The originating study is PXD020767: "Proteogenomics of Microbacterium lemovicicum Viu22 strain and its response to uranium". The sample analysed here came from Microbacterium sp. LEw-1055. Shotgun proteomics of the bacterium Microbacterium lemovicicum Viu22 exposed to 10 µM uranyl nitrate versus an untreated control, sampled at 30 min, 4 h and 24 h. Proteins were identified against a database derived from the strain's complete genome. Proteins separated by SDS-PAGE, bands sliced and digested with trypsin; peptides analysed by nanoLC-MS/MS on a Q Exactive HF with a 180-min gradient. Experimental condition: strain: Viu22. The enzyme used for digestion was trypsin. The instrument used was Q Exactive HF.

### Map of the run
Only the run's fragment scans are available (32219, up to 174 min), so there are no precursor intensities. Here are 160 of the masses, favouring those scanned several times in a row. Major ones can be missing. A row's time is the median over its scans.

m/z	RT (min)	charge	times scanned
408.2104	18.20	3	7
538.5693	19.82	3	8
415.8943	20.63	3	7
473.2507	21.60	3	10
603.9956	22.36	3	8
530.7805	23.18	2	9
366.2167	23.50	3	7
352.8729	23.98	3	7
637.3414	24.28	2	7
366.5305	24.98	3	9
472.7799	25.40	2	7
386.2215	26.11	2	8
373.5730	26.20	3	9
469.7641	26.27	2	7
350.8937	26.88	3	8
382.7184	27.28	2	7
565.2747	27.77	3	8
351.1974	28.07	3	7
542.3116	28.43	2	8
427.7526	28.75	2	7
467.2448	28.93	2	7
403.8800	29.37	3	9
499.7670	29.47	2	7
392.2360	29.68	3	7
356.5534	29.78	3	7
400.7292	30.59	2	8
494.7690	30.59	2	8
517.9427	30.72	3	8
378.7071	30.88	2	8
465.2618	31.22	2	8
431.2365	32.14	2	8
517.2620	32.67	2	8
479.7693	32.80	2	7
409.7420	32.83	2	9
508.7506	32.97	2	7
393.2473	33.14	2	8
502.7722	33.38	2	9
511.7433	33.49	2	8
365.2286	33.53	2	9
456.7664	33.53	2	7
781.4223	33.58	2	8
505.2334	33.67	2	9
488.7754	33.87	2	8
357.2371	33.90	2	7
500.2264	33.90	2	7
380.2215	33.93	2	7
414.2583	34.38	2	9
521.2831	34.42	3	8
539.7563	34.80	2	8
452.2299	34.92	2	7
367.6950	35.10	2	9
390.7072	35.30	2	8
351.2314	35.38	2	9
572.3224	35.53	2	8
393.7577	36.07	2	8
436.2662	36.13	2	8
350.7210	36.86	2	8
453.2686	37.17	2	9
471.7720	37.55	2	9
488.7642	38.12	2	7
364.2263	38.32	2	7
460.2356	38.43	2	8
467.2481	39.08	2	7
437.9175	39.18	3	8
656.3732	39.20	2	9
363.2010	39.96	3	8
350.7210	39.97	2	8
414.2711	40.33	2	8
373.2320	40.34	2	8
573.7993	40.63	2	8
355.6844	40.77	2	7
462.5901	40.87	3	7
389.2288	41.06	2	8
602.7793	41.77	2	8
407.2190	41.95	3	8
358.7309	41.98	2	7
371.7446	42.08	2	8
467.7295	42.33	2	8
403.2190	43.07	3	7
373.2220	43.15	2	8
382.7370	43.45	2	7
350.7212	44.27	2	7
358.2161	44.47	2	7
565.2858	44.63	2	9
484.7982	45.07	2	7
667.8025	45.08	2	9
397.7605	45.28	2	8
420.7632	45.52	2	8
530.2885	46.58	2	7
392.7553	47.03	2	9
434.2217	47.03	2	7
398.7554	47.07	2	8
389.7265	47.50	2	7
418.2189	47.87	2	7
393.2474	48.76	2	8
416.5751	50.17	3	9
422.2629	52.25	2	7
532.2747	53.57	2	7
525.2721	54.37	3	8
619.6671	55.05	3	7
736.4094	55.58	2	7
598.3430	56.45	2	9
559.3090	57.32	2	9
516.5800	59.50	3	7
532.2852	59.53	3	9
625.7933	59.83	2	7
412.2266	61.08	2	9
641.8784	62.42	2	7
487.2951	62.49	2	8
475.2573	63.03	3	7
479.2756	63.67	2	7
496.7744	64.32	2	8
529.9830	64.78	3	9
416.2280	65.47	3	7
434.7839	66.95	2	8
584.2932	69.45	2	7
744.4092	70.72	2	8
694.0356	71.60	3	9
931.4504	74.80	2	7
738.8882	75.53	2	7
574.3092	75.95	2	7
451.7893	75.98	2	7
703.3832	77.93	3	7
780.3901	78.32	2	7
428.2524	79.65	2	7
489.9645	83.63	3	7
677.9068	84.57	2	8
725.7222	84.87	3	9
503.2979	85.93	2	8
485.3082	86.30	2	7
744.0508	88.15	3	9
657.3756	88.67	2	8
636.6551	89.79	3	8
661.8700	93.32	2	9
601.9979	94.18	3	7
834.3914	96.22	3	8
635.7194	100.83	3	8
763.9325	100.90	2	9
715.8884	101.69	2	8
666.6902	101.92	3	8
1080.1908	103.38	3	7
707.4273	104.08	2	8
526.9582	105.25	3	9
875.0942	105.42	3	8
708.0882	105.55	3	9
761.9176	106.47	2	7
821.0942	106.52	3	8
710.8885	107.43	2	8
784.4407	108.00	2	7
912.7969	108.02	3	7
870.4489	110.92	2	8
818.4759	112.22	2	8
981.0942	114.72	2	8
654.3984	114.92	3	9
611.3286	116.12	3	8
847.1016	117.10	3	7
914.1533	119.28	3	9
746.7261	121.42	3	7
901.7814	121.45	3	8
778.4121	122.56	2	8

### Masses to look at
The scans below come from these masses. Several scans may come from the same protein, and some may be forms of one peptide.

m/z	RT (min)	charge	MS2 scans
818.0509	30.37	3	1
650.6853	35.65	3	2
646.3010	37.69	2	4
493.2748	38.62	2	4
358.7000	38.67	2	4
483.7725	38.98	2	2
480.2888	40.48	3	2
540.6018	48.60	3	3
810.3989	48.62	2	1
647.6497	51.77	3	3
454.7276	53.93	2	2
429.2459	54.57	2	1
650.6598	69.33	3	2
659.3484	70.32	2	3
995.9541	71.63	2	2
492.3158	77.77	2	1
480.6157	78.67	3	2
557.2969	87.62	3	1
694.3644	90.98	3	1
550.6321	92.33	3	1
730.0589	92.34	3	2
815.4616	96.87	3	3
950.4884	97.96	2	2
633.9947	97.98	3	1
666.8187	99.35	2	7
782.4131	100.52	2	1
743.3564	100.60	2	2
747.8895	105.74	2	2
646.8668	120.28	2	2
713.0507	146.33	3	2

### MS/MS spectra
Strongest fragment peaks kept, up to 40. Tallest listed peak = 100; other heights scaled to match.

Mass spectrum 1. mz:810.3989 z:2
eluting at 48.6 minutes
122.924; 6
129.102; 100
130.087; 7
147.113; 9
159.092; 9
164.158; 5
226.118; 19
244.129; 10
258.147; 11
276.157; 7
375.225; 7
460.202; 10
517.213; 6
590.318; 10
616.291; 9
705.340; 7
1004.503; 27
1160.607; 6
Proposed peptides:
- TDKDGVWIDSQVEK (very high, 99%)
Ion assignments: {"129.102": "y1-H2O+", "130.087": "y1-NH3+", "147.113": "y1+", "159.092": "W immonium", "244.129": "internal DK", "258.147": "y2-H2O+", "276.157": "y2+", "375.225": "y3+", "460.202": "b4+", "590.318": "y5+", "616.291": "b6+", "705.340": "y6+", "1004.503": "y8+", "1160.607": "y10+"}

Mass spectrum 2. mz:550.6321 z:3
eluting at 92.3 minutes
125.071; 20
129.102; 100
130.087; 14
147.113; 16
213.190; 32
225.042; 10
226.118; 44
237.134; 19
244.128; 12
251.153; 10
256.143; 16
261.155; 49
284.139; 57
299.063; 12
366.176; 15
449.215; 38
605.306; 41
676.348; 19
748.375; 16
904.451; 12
Proposed peptides:
- IPWVHLDIAGVGMNK (high, 90%)
Source protein: Probable cytosol aminopeptidase (RSA3_13145, A0A147F5B3, Microbacterium testaceum)
Ion assignments: {"129.102": "y1-H2O+", "130.087": "y1-NH3+", "147.113": "y1+", "244.128": "y2-NH3+", "261.155": "y2+", "366.176": "internal HLD", "449.215": "y4+", "605.306": "y6+", "676.348": "y7+", "748.375": "internal PWVHLD", "904.451": "y9+"}

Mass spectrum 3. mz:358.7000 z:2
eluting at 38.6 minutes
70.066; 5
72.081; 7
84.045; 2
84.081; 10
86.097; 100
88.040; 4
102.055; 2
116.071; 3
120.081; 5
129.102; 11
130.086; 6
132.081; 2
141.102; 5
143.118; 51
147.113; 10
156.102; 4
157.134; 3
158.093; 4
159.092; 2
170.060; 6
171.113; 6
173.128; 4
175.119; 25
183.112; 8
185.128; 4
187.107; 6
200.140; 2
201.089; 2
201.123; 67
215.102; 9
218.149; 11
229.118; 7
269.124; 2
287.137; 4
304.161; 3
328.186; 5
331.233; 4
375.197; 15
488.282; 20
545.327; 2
Proposed peptides: not identified

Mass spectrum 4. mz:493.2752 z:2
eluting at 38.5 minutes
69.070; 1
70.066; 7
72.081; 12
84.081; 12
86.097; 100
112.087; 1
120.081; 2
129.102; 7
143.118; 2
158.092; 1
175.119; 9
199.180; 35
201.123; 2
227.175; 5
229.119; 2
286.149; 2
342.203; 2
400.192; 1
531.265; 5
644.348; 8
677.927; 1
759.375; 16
Proposed peptides:
- LIDLNNQR (very high, 99%)
Ion assignments: {"86.097": "L/I immonium", "112.087": "R-NH3 immonium", "158.092": "y1-NH3+", "175.119": "y1+", "199.180": "a2+", "201.123": "internal ID-CO", "227.175": "b2+", "229.119": "internal ID", "286.149": "y2-NH3+", "342.203": "b3+", "400.192": "y3-NH3+", "531.265": "y4+", "644.348": "y5+", "759.375": "y6+"}

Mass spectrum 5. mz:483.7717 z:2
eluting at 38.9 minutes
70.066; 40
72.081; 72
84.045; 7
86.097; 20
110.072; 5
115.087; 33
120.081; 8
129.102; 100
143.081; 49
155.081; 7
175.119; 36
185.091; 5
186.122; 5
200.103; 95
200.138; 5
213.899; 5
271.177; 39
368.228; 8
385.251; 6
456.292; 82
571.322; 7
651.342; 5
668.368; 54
Proposed peptides:
- AAGVPDAPIR (very high, 99%)
Ion assignments: {"70.066": "P immonium", "72.081": "V immonium", "86.097": "L/I immonium", "115.087": "a2+", "143.081": "b2+", "175.119": "y1+", "200.103": "b3+", "271.177": "y2-NH3+", "368.228": "y3-NH3+", "385.251": "y3+", "456.292": "y4+", "571.322": "y5+", "651.342": "y6-NH3+", "668.368": "y6+"}

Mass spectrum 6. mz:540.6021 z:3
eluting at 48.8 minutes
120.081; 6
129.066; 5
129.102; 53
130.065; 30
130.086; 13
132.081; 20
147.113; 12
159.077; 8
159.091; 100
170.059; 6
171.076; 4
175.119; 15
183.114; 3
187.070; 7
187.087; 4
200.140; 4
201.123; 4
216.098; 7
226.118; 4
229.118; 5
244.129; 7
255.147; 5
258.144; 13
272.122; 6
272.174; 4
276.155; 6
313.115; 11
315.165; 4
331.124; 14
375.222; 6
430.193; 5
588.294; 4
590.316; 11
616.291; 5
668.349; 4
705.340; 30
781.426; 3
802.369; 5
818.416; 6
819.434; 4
Same neutral mass as scan 1, at another charge and at about the same time. The peaks in common include that scan's b6+, y1+, y2+, y3+, y5+ and y6+.
Proposed peptides:
- TDKDGVWIDSQVEK (very high, 99%)
Ion assignments: {"129.102": "y1-H2O+", "130.086": "y1-NH3+", "147.113": "y1+", "159.091": "W immonium", "201.123": "internal ID-CO", "216.098": "internal SQ", "229.118": "internal ID", "244.129": "internal DK", "258.144": "y2-H2O+", "272.122": "internal DGV", "276.155": "y2+", "313.115": "internal DSQ-H2O", "315.165": "internal SQV", "331.124": "internal DSQ", "375.222": "y3+", "430.193": "internal DSQV", "588.294": "a6+", "590.316": "y5+", "616.291": "b6+", "705.340": "y6+", "802.369": "b7+", "818.416": "y7+"}

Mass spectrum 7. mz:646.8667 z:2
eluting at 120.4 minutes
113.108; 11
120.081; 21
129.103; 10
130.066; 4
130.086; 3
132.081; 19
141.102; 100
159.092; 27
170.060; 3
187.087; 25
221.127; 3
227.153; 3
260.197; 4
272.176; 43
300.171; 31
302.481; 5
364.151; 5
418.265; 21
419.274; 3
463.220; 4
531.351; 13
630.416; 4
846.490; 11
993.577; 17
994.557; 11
Proposed peptides:
- LWFTDVIGTLK (very high, 98%)
Source protein: Type I glutamate--ammonia ligase (glnA, A0ACD4BAU1, Microbacterium maritypicum)
Ion assignments: {"120.081": "F immonium", "129.103": "y1-H2O+", "130.086": "y1-NH3+", "159.092": "W immonium", "260.197": "y2+", "272.176": "a2+", "300.171": "b2+", "364.151": "internal FTD", "418.265": "y4+", "463.220": "internal FTDV", "531.351": "y5+", "630.416": "y6+", "846.490": "y8+", "993.577": "y9+"}

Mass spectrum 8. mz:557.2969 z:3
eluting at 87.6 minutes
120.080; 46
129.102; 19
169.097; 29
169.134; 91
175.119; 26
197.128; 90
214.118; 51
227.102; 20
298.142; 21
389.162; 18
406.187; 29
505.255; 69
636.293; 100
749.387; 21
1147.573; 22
Proposed peptides:
- VNPVIPEATLMVC[Carbamidomethyl]AR (very high, 99%)
Ion assignments: {"169.134": "internal PV-CO", "175.119": "y1+", "197.128": "internal PV", "214.118": "b2+", "227.102": "internal PE", "298.142": "internal PEA", "389.162": "y3-NH3+", "406.187": "y3+", "505.255": "y4+", "636.293": "y5+", "749.387": "y6+"}

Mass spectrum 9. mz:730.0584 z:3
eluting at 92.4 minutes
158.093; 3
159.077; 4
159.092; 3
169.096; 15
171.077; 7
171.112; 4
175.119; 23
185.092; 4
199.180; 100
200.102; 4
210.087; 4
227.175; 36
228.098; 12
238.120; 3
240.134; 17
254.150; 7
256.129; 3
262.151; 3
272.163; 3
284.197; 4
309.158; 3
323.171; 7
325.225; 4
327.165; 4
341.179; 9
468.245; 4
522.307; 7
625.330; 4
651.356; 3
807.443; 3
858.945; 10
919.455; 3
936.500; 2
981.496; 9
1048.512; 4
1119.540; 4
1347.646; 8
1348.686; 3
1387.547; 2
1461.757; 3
Proposed peptides:
- ILGTSPAAIDLAEERELFSR (very high, 99%)
Ion assignments: {"158.093": "y1-NH3+", "159.077": "internal GT", "169.096": "internal PA", "171.112": "internal LG", "175.119": "y1+", "185.092": "internal SP", "199.180": "a2+", "227.175": "b2+", "238.120": "internal SPA-H2O", "240.134": "internal PAA", "254.150": "internal LGT-H2O", "256.129": "internal SPA", "262.151": "y2+", "272.163": "internal LGT", "284.197": "b3+", "327.165": "internal SPAA", "468.245": "internal PAAID", "522.307": "y4+", "625.330": "y10++", "651.356": "y5+", "807.443": "y6+", "858.945": "y15++", "919.455": "y7-NH3+", "936.500": "y7+", "981.496": "y18++", "1048.512": "y8-NH3+", "1119.540": "y9-NH3+", "1347.646": "y11-NH3+"}

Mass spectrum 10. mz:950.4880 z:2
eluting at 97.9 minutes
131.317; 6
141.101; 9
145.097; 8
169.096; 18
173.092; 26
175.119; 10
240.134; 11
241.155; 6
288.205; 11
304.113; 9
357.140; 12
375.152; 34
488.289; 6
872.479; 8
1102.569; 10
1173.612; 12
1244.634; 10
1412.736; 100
Proposed peptides:
- ATSDIPAAATEAEALAELR (very high, 99%)
Ion assignments: {"141.101": "internal PA-CO", "145.097": "a2+", "169.096": "internal PA", "173.092": "b2+", "175.119": "y1+", "240.134": "internal PAA", "288.205": "y2+", "304.113": "internal TSD", "357.140": "b4-H2O+", "375.152": "b4+", "488.289": "y4+", "872.479": "y8+", "1102.569": "y10+", "1173.612": "y11+", "1244.634": "y12+", "1412.736": "y14+"}

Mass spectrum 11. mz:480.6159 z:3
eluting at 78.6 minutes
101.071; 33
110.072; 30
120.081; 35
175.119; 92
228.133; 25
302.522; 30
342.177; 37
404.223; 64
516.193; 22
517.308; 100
Proposed peptides:
- INNVLGQALLTQR (high, 90%)
Ion assignments: {"101.071": "Q immonium", "175.119": "y1+", "228.133": "b2+", "342.177": "b3+", "404.223": "y3+", "517.308": "y4+"}

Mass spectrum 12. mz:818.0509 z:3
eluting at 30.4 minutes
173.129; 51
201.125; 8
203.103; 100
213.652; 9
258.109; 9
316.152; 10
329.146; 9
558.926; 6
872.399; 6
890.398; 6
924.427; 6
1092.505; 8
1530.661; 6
Proposed peptides:
- TVDAAAATSSTGAQQPAPHSQQGSPS (low, 60%)
Ion assignments: {"173.129": "a2+", "201.125": "b2+", "203.103": "y2+", "258.109": "internal DAA", "316.152": "b3+", "329.146": "y4-H2O+", "924.427": "y9+", "1092.505": "y11+"}

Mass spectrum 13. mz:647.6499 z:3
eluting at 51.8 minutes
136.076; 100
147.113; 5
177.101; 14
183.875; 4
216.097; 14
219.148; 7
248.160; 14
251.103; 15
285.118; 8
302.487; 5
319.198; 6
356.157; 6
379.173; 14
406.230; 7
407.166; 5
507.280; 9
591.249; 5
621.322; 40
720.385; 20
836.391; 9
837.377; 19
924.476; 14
Proposed peptides:
- QTGHTTLDYGFVNTSATK (high, 85%)
Ion assignments: {"136.076": "Y immonium", "147.113": "y1+", "216.097": "internal NT", "248.160": "y2+", "319.198": "y3+", "406.230": "y4+", "407.166": "b4-NH3+", "507.280": "y5+", "621.322": "y6+", "720.385": "y7+", "836.391": "b8-H2O+", "837.377": "b8-NH3+", "924.476": "y9+"}

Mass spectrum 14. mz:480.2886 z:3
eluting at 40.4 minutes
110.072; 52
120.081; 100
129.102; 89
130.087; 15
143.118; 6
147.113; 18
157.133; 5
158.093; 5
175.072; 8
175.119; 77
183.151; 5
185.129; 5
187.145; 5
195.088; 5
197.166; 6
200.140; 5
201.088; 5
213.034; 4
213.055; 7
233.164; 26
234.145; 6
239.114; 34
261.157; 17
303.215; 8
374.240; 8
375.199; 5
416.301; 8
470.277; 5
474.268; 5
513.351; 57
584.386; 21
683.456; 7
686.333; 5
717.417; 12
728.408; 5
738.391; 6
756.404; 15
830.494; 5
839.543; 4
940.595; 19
Proposed peptides:
- FLTHTGVVAPLKR (very high, 99%)
Ion assignments: {"110.072": "H immonium", "120.081": "F immonium", "158.093": "y1-NH3+", "175.119": "y1+", "200.140": "y3-NH3++", "233.164": "a2+", "239.114": "internal TH", "261.157": "b2+", "303.215": "y2+", "416.301": "y3+", "513.351": "y4+", "584.386": "y5+", "683.456": "y6+", "728.408": "a7+", "738.391": "b7-H2O+", "756.404": "b7+", "839.543": "y8+", "940.595": "y9+"}

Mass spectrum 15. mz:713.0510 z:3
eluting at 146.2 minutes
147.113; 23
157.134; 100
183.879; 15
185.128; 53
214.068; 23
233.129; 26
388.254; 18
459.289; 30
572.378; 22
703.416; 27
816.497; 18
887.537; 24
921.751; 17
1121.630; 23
Proposed peptides:
- ALDSAANPYLAYALMLAAGLK (high, 90%)
Source protein: Type I glutamate--ammonia ligase (glnA, A0ACD4BAU1, Microbacterium maritypicum)
Ion assignments: {"147.113": "y1+", "157.134": "a2+", "185.128": "b2+", "388.254": "y4+", "459.289": "y5+", "572.378": "y6+", "703.416": "y7+", "816.497": "y8+", "887.537": "y9+", "1121.630": "y11+"}

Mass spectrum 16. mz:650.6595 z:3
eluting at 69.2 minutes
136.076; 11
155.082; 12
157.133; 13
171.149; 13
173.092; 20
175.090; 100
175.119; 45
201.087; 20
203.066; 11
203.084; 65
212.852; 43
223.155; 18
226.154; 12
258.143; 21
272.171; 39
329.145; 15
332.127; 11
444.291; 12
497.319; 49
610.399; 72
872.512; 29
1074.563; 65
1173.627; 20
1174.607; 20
Proposed peptides:
- MAESTTGVVSDFDLPKPR (very high, 99%)
Ion assignments: {"173.092": "internal AE-CO", "175.090": "a2+", "175.119": "y1+", "201.087": "internal AE", "203.066": "internal SD", "203.084": "b2+", "226.154": "internal PK", "258.143": "internal TGV", "272.171": "y2+", "332.127": "b3+", "497.319": "y4+", "610.399": "y5+", "1074.563": "y9+", "1173.627": "y10+"}

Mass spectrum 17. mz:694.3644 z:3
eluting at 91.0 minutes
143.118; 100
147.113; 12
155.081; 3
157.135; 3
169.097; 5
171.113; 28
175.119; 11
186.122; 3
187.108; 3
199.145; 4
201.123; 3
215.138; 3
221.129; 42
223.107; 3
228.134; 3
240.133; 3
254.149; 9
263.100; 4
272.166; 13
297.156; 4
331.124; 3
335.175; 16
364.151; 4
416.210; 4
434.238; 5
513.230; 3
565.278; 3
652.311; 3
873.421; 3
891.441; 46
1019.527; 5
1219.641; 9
Proposed peptides:
- GITFDTGGLSLKPAASMVGMK (high, 90%)
Source protein: Probable cytosol aminopeptidase (RSA3_13145, A0A147F5B3, Microbacterium testaceum)
Ion assignments: {"143.118": "a2+", "147.113": "y1+", "169.097": "internal PA", "171.113": "b2+", "201.123": "internal LS", "215.138": "internal IT", "228.134": "internal GGL", "240.133": "internal PAA", "254.149": "b3-H2O+", "263.100": "internal FD", "331.124": "internal DTGG", "335.175": "y3+", "364.151": "internal TFD", "434.238": "y4+", "565.278": "y5+", "652.311": "y6+", "873.421": "y9-H2O+", "891.441": "y9+", "1019.527": "y10+", "1219.641": "y12+"}

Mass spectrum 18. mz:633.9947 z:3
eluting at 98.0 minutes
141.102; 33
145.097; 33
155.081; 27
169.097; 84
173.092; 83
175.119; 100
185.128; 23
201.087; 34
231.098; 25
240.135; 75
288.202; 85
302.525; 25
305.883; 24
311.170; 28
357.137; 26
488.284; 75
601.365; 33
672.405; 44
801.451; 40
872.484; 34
Same neutral mass as scan 10, in a different charge state and at about the same time. Shared peaks include scan 10's b2+, y1+, y2+, y4+ and y8+.
Proposed peptides:
- ATSDIPAAATEAEALAELR (high, 90%)
Ion assignments: {"141.102": "internal PA-CO", "145.097": "a2+", "155.081": "b2-H2O+", "169.097": "internal PA", "173.092": "b2+", "175.119": "y1+", "185.128": "internal AL", "201.087": "internal EA", "231.098": "internal TE", "240.135": "internal PAA", "288.202": "y2+", "311.170": "internal PAAA", "357.137": "b4-H2O+", "488.284": "y4+", "601.365": "y5+", "672.405": "y6+", "801.451": "y7+", "872.484": "y8+"}

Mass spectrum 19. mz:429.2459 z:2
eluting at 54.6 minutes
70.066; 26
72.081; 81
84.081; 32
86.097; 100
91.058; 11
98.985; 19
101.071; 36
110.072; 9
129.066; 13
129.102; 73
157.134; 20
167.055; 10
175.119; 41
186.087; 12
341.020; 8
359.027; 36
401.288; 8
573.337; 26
Proposed peptides:
- GAGVGDLLR (very high, 99%)
Ion assignments: {"72.081": "V immonium", "86.097": "L/I immonium", "101.071": "a2+", "129.066": "b2+", "175.119": "y1+", "186.087": "b3+", "401.288": "y3+", "573.337": "y5+"}

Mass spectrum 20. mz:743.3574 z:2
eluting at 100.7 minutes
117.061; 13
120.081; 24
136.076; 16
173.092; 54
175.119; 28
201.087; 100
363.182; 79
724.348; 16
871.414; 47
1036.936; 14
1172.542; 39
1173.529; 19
Proposed peptides:
- AEISDVFFVDGMR (very high, 99%)
Ion assignments: {"120.081": "F immonium", "173.092": "a2+", "175.119": "y1+", "201.087": "b2+", "363.182": "y3+", "724.348": "y6+", "871.414": "y7+", "1172.542": "y10+"}

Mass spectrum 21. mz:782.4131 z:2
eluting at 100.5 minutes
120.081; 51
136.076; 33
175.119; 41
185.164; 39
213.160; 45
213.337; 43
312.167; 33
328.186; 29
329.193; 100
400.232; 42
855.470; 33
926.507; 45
Proposed peptides:
- VLDYFAEAAALAPGR (very high, 99%)
Ion assignments: {"120.081": "F immonium", "136.076": "Y immonium", "175.119": "y1+", "185.164": "a2+", "213.160": "b2+", "312.167": "y3-NH3+", "328.186": "b3+", "329.193": "y3+", "400.232": "y4+", "855.470": "y9+", "926.507": "y10+"}

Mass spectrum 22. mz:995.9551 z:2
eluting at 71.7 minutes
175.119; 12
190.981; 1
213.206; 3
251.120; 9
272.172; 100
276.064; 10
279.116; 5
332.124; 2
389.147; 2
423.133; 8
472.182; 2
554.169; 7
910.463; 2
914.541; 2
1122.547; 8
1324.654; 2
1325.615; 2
Proposed peptides:
- MFC[Carbamidomethyl]DITTPDGQPAVADPR (moderate, 80%)
- MFC[Carbamidomethyl]DLTTPDGQPAVADPR (very low, 10%)
Source protein: Type I glutamate--ammonia ligase (glnA, A0ACD4BAU1, Microbacterium maritypicum)
Ion assignments (best match): {"175.119": "y1+", "251.120": "a2+", "272.172": "y2+", "276.064": "internal C[Carbamidomethyl]D", "279.116": "b2+", "389.147": "internal C[Carbamidomethyl]DI", "423.133": "internal FC[Carbamidomethyl]D", "554.169": "b4+", "910.463": "y9+", "1122.547": "y11+", "1324.654": "y13+"}

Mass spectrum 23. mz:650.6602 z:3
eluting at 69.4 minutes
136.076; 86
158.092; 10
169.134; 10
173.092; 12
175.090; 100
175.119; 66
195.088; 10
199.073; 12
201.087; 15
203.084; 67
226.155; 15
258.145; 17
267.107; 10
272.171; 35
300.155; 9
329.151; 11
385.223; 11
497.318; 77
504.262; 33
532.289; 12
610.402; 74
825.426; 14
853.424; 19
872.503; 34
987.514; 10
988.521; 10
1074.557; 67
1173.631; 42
Same precursor as scan 16 and at about the same time. Recurring here: that scan's b2+, y1+, y2+, y4+, y5+, y9+ and y10+.
Proposed peptides:
- MAESTTGVVSDFDLPKPR (very high, 99%)
Ion assignments: {"158.092": "y1-NH3+", "173.092": "internal AE-CO", "175.090": "a2+", "175.119": "y1+", "201.087": "internal AE", "203.084": "b2+", "226.155": "internal PK", "258.145": "internal TGV", "272.171": "y2+", "497.318": "y4+", "610.402": "y5+", "872.503": "y7+", "987.514": "y8+", "988.521": "y8+ isotope", "1074.557": "y9+", "1173.631": "y10+"}

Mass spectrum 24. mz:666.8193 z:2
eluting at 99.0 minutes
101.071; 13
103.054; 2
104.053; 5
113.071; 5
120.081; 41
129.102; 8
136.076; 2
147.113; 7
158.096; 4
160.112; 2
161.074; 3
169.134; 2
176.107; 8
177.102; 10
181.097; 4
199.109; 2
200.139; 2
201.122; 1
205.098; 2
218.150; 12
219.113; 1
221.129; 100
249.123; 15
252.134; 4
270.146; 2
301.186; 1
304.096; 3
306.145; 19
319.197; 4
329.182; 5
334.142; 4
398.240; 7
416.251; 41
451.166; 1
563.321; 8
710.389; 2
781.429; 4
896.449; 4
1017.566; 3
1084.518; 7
Proposed peptides:
- TFGMDAFFPTAK (very high, 99%)
Ion assignments: {"104.053": "M immonium", "120.081": "F immonium", "129.102": "y1-H2O+", "147.113": "y1+", "177.102": "internal FG-CO", "181.097": "internal PT-H2O", "199.109": "internal PT", "200.139": "y2-H2O+", "201.122": "y2-NH3+", "205.098": "internal FG", "218.150": "y2+", "219.113": "internal AF", "221.129": "a2+", "249.123": "b2+", "252.134": "internal PTA-H2O", "270.146": "internal PTA", "301.186": "y3-H2O+", "304.096": "internal GMD", "306.145": "b3+", "319.197": "y3+", "334.142": "internal DAF", "398.240": "y4-H2O+", "416.251": "y4+", "451.166": "internal FGMD", "563.321": "y5+", "710.389": "y6+", "781.429": "y7+", "896.449": "y8+", "1084.518": "y10+"}

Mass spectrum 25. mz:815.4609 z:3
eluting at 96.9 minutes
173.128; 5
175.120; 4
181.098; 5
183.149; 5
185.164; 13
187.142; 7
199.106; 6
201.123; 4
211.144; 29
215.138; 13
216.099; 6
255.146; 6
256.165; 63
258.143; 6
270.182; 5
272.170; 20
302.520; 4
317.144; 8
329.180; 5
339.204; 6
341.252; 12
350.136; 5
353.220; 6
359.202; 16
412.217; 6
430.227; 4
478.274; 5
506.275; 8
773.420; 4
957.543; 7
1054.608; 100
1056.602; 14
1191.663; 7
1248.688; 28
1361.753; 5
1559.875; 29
Proposed peptides:
- VGVITSGALSPTLGHPIAMALVSPR (high, 90%)
Ion assignments: {"173.128": "internal LS-CO", "175.120": "y1+", "181.098": "internal PT-H2O", "183.149": "internal PI-CO", "187.142": "internal IT-CO", "199.106": "internal PT", "201.123": "internal LS", "211.144": "internal PI", "215.138": "internal IT", "216.099": "internal SGA", "255.146": "y2-NH3+", "256.165": "b3+", "270.182": "internal GVI", "272.170": "y2+", "317.144": "internal TSGA", "329.180": "internal SGAL", "359.202": "y3+", "506.275": "internal PTLGH", "773.420": "y7+", "957.543": "y9+", "1054.608": "y10+", "1191.663": "y11+", "1248.688": "y12+", "1361.753": "y13+", "1559.875": "y15+"}

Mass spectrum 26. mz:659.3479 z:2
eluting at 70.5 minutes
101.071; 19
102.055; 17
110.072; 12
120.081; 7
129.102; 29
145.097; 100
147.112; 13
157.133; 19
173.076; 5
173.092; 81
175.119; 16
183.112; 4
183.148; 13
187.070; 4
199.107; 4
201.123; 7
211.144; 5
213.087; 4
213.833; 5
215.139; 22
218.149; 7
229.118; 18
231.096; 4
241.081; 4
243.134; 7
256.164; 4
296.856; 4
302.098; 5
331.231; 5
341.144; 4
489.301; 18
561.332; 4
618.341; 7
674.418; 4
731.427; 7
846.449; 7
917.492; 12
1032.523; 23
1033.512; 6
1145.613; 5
Proposed peptides:
- TALDADLEGTLAK (very high, 99%)
Ion assignments: {"102.055": "E immonium", "129.102": "y1-H2O+", "145.097": "a2+", "147.112": "y1+", "173.092": "b2+", "187.070": "internal DA", "201.123": "y2-NH3+", "215.139": "internal TL", "218.149": "y2+", "229.118": "internal LD", "243.134": "internal LE", "302.098": "internal DAD", "331.231": "y3+", "489.301": "y5+", "618.341": "y6+", "731.427": "y7+", "846.449": "y8+", "917.492": "y9+", "1032.523": "y10+", "1145.613": "y11+"}

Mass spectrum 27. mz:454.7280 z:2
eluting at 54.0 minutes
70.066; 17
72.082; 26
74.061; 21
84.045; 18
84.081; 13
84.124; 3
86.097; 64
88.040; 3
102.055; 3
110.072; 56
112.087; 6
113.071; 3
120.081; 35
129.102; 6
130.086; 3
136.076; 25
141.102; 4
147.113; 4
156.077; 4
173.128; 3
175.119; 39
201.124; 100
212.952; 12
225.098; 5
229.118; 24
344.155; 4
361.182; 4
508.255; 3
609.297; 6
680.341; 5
Proposed peptides:
- DLATFADR (very high, 99%)
Ion assignments: {"74.061": "T immonium", "86.097": "L/I immonium", "88.040": "a1+", "112.087": "R-NH3 immonium", "120.081": "F immonium", "175.119": "y1+", "201.124": "a2+", "229.118": "b2+", "344.155": "y3-NH3+", "361.182": "y3+", "508.255": "y4+", "609.297": "y5+", "680.341": "y6+"}

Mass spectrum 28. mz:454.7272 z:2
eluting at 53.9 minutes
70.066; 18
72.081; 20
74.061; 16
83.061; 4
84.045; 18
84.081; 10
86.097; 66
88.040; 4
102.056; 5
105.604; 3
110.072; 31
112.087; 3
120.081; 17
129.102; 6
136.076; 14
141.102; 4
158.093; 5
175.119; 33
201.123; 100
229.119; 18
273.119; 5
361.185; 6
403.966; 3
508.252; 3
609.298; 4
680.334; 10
Same precursor as scan 27 and at about the same time. The peaks in common include that scan's b2+, y1+, y3+, y4+, y5+ and y6+.
Proposed peptides:
- DLATFADR (very high, 99%)
Ion assignments: {"74.061": "T immonium", "86.097": "L/I immonium", "88.040": "a1+", "112.087": "R-NH3 immonium", "120.081": "F immonium", "158.093": "y1-NH3+", "175.119": "y1+", "201.123": "a2+", "229.119": "b2+", "273.119": "y2-NH3+", "361.185": "y3+", "508.252": "y4+", "609.298": "y5+", "680.334": "y6+"}

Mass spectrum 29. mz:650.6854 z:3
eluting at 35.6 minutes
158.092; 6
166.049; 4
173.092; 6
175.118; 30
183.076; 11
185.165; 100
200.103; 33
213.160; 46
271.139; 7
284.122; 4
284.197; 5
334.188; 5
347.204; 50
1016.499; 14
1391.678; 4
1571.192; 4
Proposed peptides:
- VIAQATPPRPTTSPADATR (high, 90%)
Ion assignments: {"158.092": "y1-NH3+", "173.092": "internal AT", "175.118": "y1+", "185.165": "a2+", "200.103": "internal AQ", "213.160": "b2+", "271.139": "internal AQA", "284.122": "internal PAD", "284.197": "b3+", "347.204": "y3+", "1016.499": "y10+"}

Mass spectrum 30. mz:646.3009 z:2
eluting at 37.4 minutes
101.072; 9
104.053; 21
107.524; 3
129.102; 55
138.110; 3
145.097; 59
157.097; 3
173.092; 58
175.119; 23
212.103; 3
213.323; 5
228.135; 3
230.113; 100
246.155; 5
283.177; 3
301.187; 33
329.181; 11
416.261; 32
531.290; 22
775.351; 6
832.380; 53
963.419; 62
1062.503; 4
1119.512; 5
Proposed peptides:
- TAGVMGEDDAVAR (very high, 99%)
Ion assignments: {"104.053": "M immonium", "129.102": "internal GV-CO", "145.097": "a2+", "157.097": "internal GV", "173.092": "b2+", "175.119": "y1+", "212.103": "b3-H2O+", "228.135": "internal AGV", "230.113": "b3+", "246.155": "y2+", "301.187": "a4+", "329.181": "b4+", "416.261": "y4+", "531.290": "y5+", "775.351": "y7+", "832.380": "y8+", "963.419": "y9+", "1119.512": "y11+"}

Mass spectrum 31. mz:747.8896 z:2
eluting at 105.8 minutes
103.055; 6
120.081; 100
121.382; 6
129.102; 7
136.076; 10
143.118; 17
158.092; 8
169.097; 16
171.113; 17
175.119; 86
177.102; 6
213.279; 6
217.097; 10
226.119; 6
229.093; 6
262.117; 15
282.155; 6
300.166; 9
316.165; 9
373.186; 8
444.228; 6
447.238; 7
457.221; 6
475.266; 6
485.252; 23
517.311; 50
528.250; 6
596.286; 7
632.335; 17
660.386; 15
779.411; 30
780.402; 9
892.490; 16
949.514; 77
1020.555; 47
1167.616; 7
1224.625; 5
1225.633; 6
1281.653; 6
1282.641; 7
Proposed peptides:
- GGVGGFAGLFDASALR (very high, 99%)
Source protein: Phosphoribosylformylglycinamidine cyclo-ligase (purM, A0A4Y3QKH2, Microbacterium testaceum)
Ion assignments: {"120.081": "F immonium", "143.118": "internal GL-CO", "158.092": "y1-NH3+", "171.113": "internal GL", "175.119": "y1+", "262.117": "internal GGF", "457.221": "b6-H2O+", "475.266": "y9++", "517.311": "y5+", "528.250": "b7-H2O+", "632.335": "y6+", "779.411": "y7+", "892.490": "y8+", "949.514": "y9+", "1020.555": "y10+", "1167.616": "y11+", "1224.625": "y12+", "1225.633": "y12+ isotope", "1281.653": "y13+"}

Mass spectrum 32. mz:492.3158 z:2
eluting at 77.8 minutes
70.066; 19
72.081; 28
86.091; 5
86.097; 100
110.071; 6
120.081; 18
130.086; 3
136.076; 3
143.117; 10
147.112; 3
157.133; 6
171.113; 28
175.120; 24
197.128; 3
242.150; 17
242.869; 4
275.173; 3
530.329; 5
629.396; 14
Proposed peptides:
- LGAIVLLER (very high, 99%)
Ion assignments: {"72.081": "V immonium", "86.097": "L/I immonium", "143.117": "a2+", "171.113": "b2+", "175.120": "y1+", "242.150": "b3+", "530.329": "y4+", "629.396": "y5+"}

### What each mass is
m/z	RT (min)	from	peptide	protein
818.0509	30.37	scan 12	TVDAAAATSSTGAQQPAPHSQQGSPS (uncertain)	-
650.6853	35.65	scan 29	VIAQATPPRPTTSPADATR	-
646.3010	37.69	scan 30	TAGVMGEDDAVAR	-
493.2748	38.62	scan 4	LIDLNNQR	-
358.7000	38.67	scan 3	unassigned	-
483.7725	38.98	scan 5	AAGVPDAPIR	-
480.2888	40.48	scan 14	FLTHTGVVAPLKR	-
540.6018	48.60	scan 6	TDKDGVWIDSQVEK	-
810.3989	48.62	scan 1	TDKDGVWIDSQVEK	-
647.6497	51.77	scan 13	QTGHTTLDYGFVNTSATK	-
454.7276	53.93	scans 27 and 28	DLATFADR	-
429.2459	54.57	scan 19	GAGVGDLLR	-
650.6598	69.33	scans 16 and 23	MAESTTGVVSDFDLPKPR	-
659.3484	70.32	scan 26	TALDADLEGTLAK	-
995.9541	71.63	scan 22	MFC[Carbamidomethyl]DITTPDGQPAVADPR (I or L uncertain)	glnA
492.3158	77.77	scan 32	LGAIVLLER	-
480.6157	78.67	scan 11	INNVLGQALLTQR	-
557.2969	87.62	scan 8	VNPVIPEATLMVC[Carbamidomethyl]AR	-
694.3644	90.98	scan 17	GITFDTGGLSLKPAASMVGMK	Probable cytosol aminopeptidase (A0A147F5B3)
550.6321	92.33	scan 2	IPWVHLDIAGVGMNK	Probable cytosol aminopeptidase (A0A147F5B3)
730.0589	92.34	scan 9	ILGTSPAAIDLAEERELFSR	-
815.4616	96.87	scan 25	VGVITSGALSPTLGHPIAMALVSPR	-
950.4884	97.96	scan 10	ATSDIPAAATEAEALAELR	-
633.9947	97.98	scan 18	ATSDIPAAATEAEALAELR	-
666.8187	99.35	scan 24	TFGMDAFFPTAK	-
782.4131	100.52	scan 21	VLDYFAEAAALAPGR	-
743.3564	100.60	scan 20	AEISDVFFVDGMR	-
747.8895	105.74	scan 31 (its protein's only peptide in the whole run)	GGVGGFAGLFDASALR	purM (rests on one peptide)
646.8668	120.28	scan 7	LWFTDVIGTLK	glnA
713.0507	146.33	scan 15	ALDSAANPYLAYALMLAAGLK	glnA

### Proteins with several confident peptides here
- Scans 2 and 17: 2 peptides of Probable cytosol aminopeptidase (RSA3_13145, A0A147F5B3, Microbacterium testaceum). These scans cover residues 245-265 and 445-459 of its 486 residues.
- Scans 7, 15 and 22: 3 peptides of Type I glutamate--ammonia ligase (glnA, A0ACD4BAU1, Microbacterium maritypicum). These scans cover residues 22-32, 91-108 and 337-357 of its 445 residues.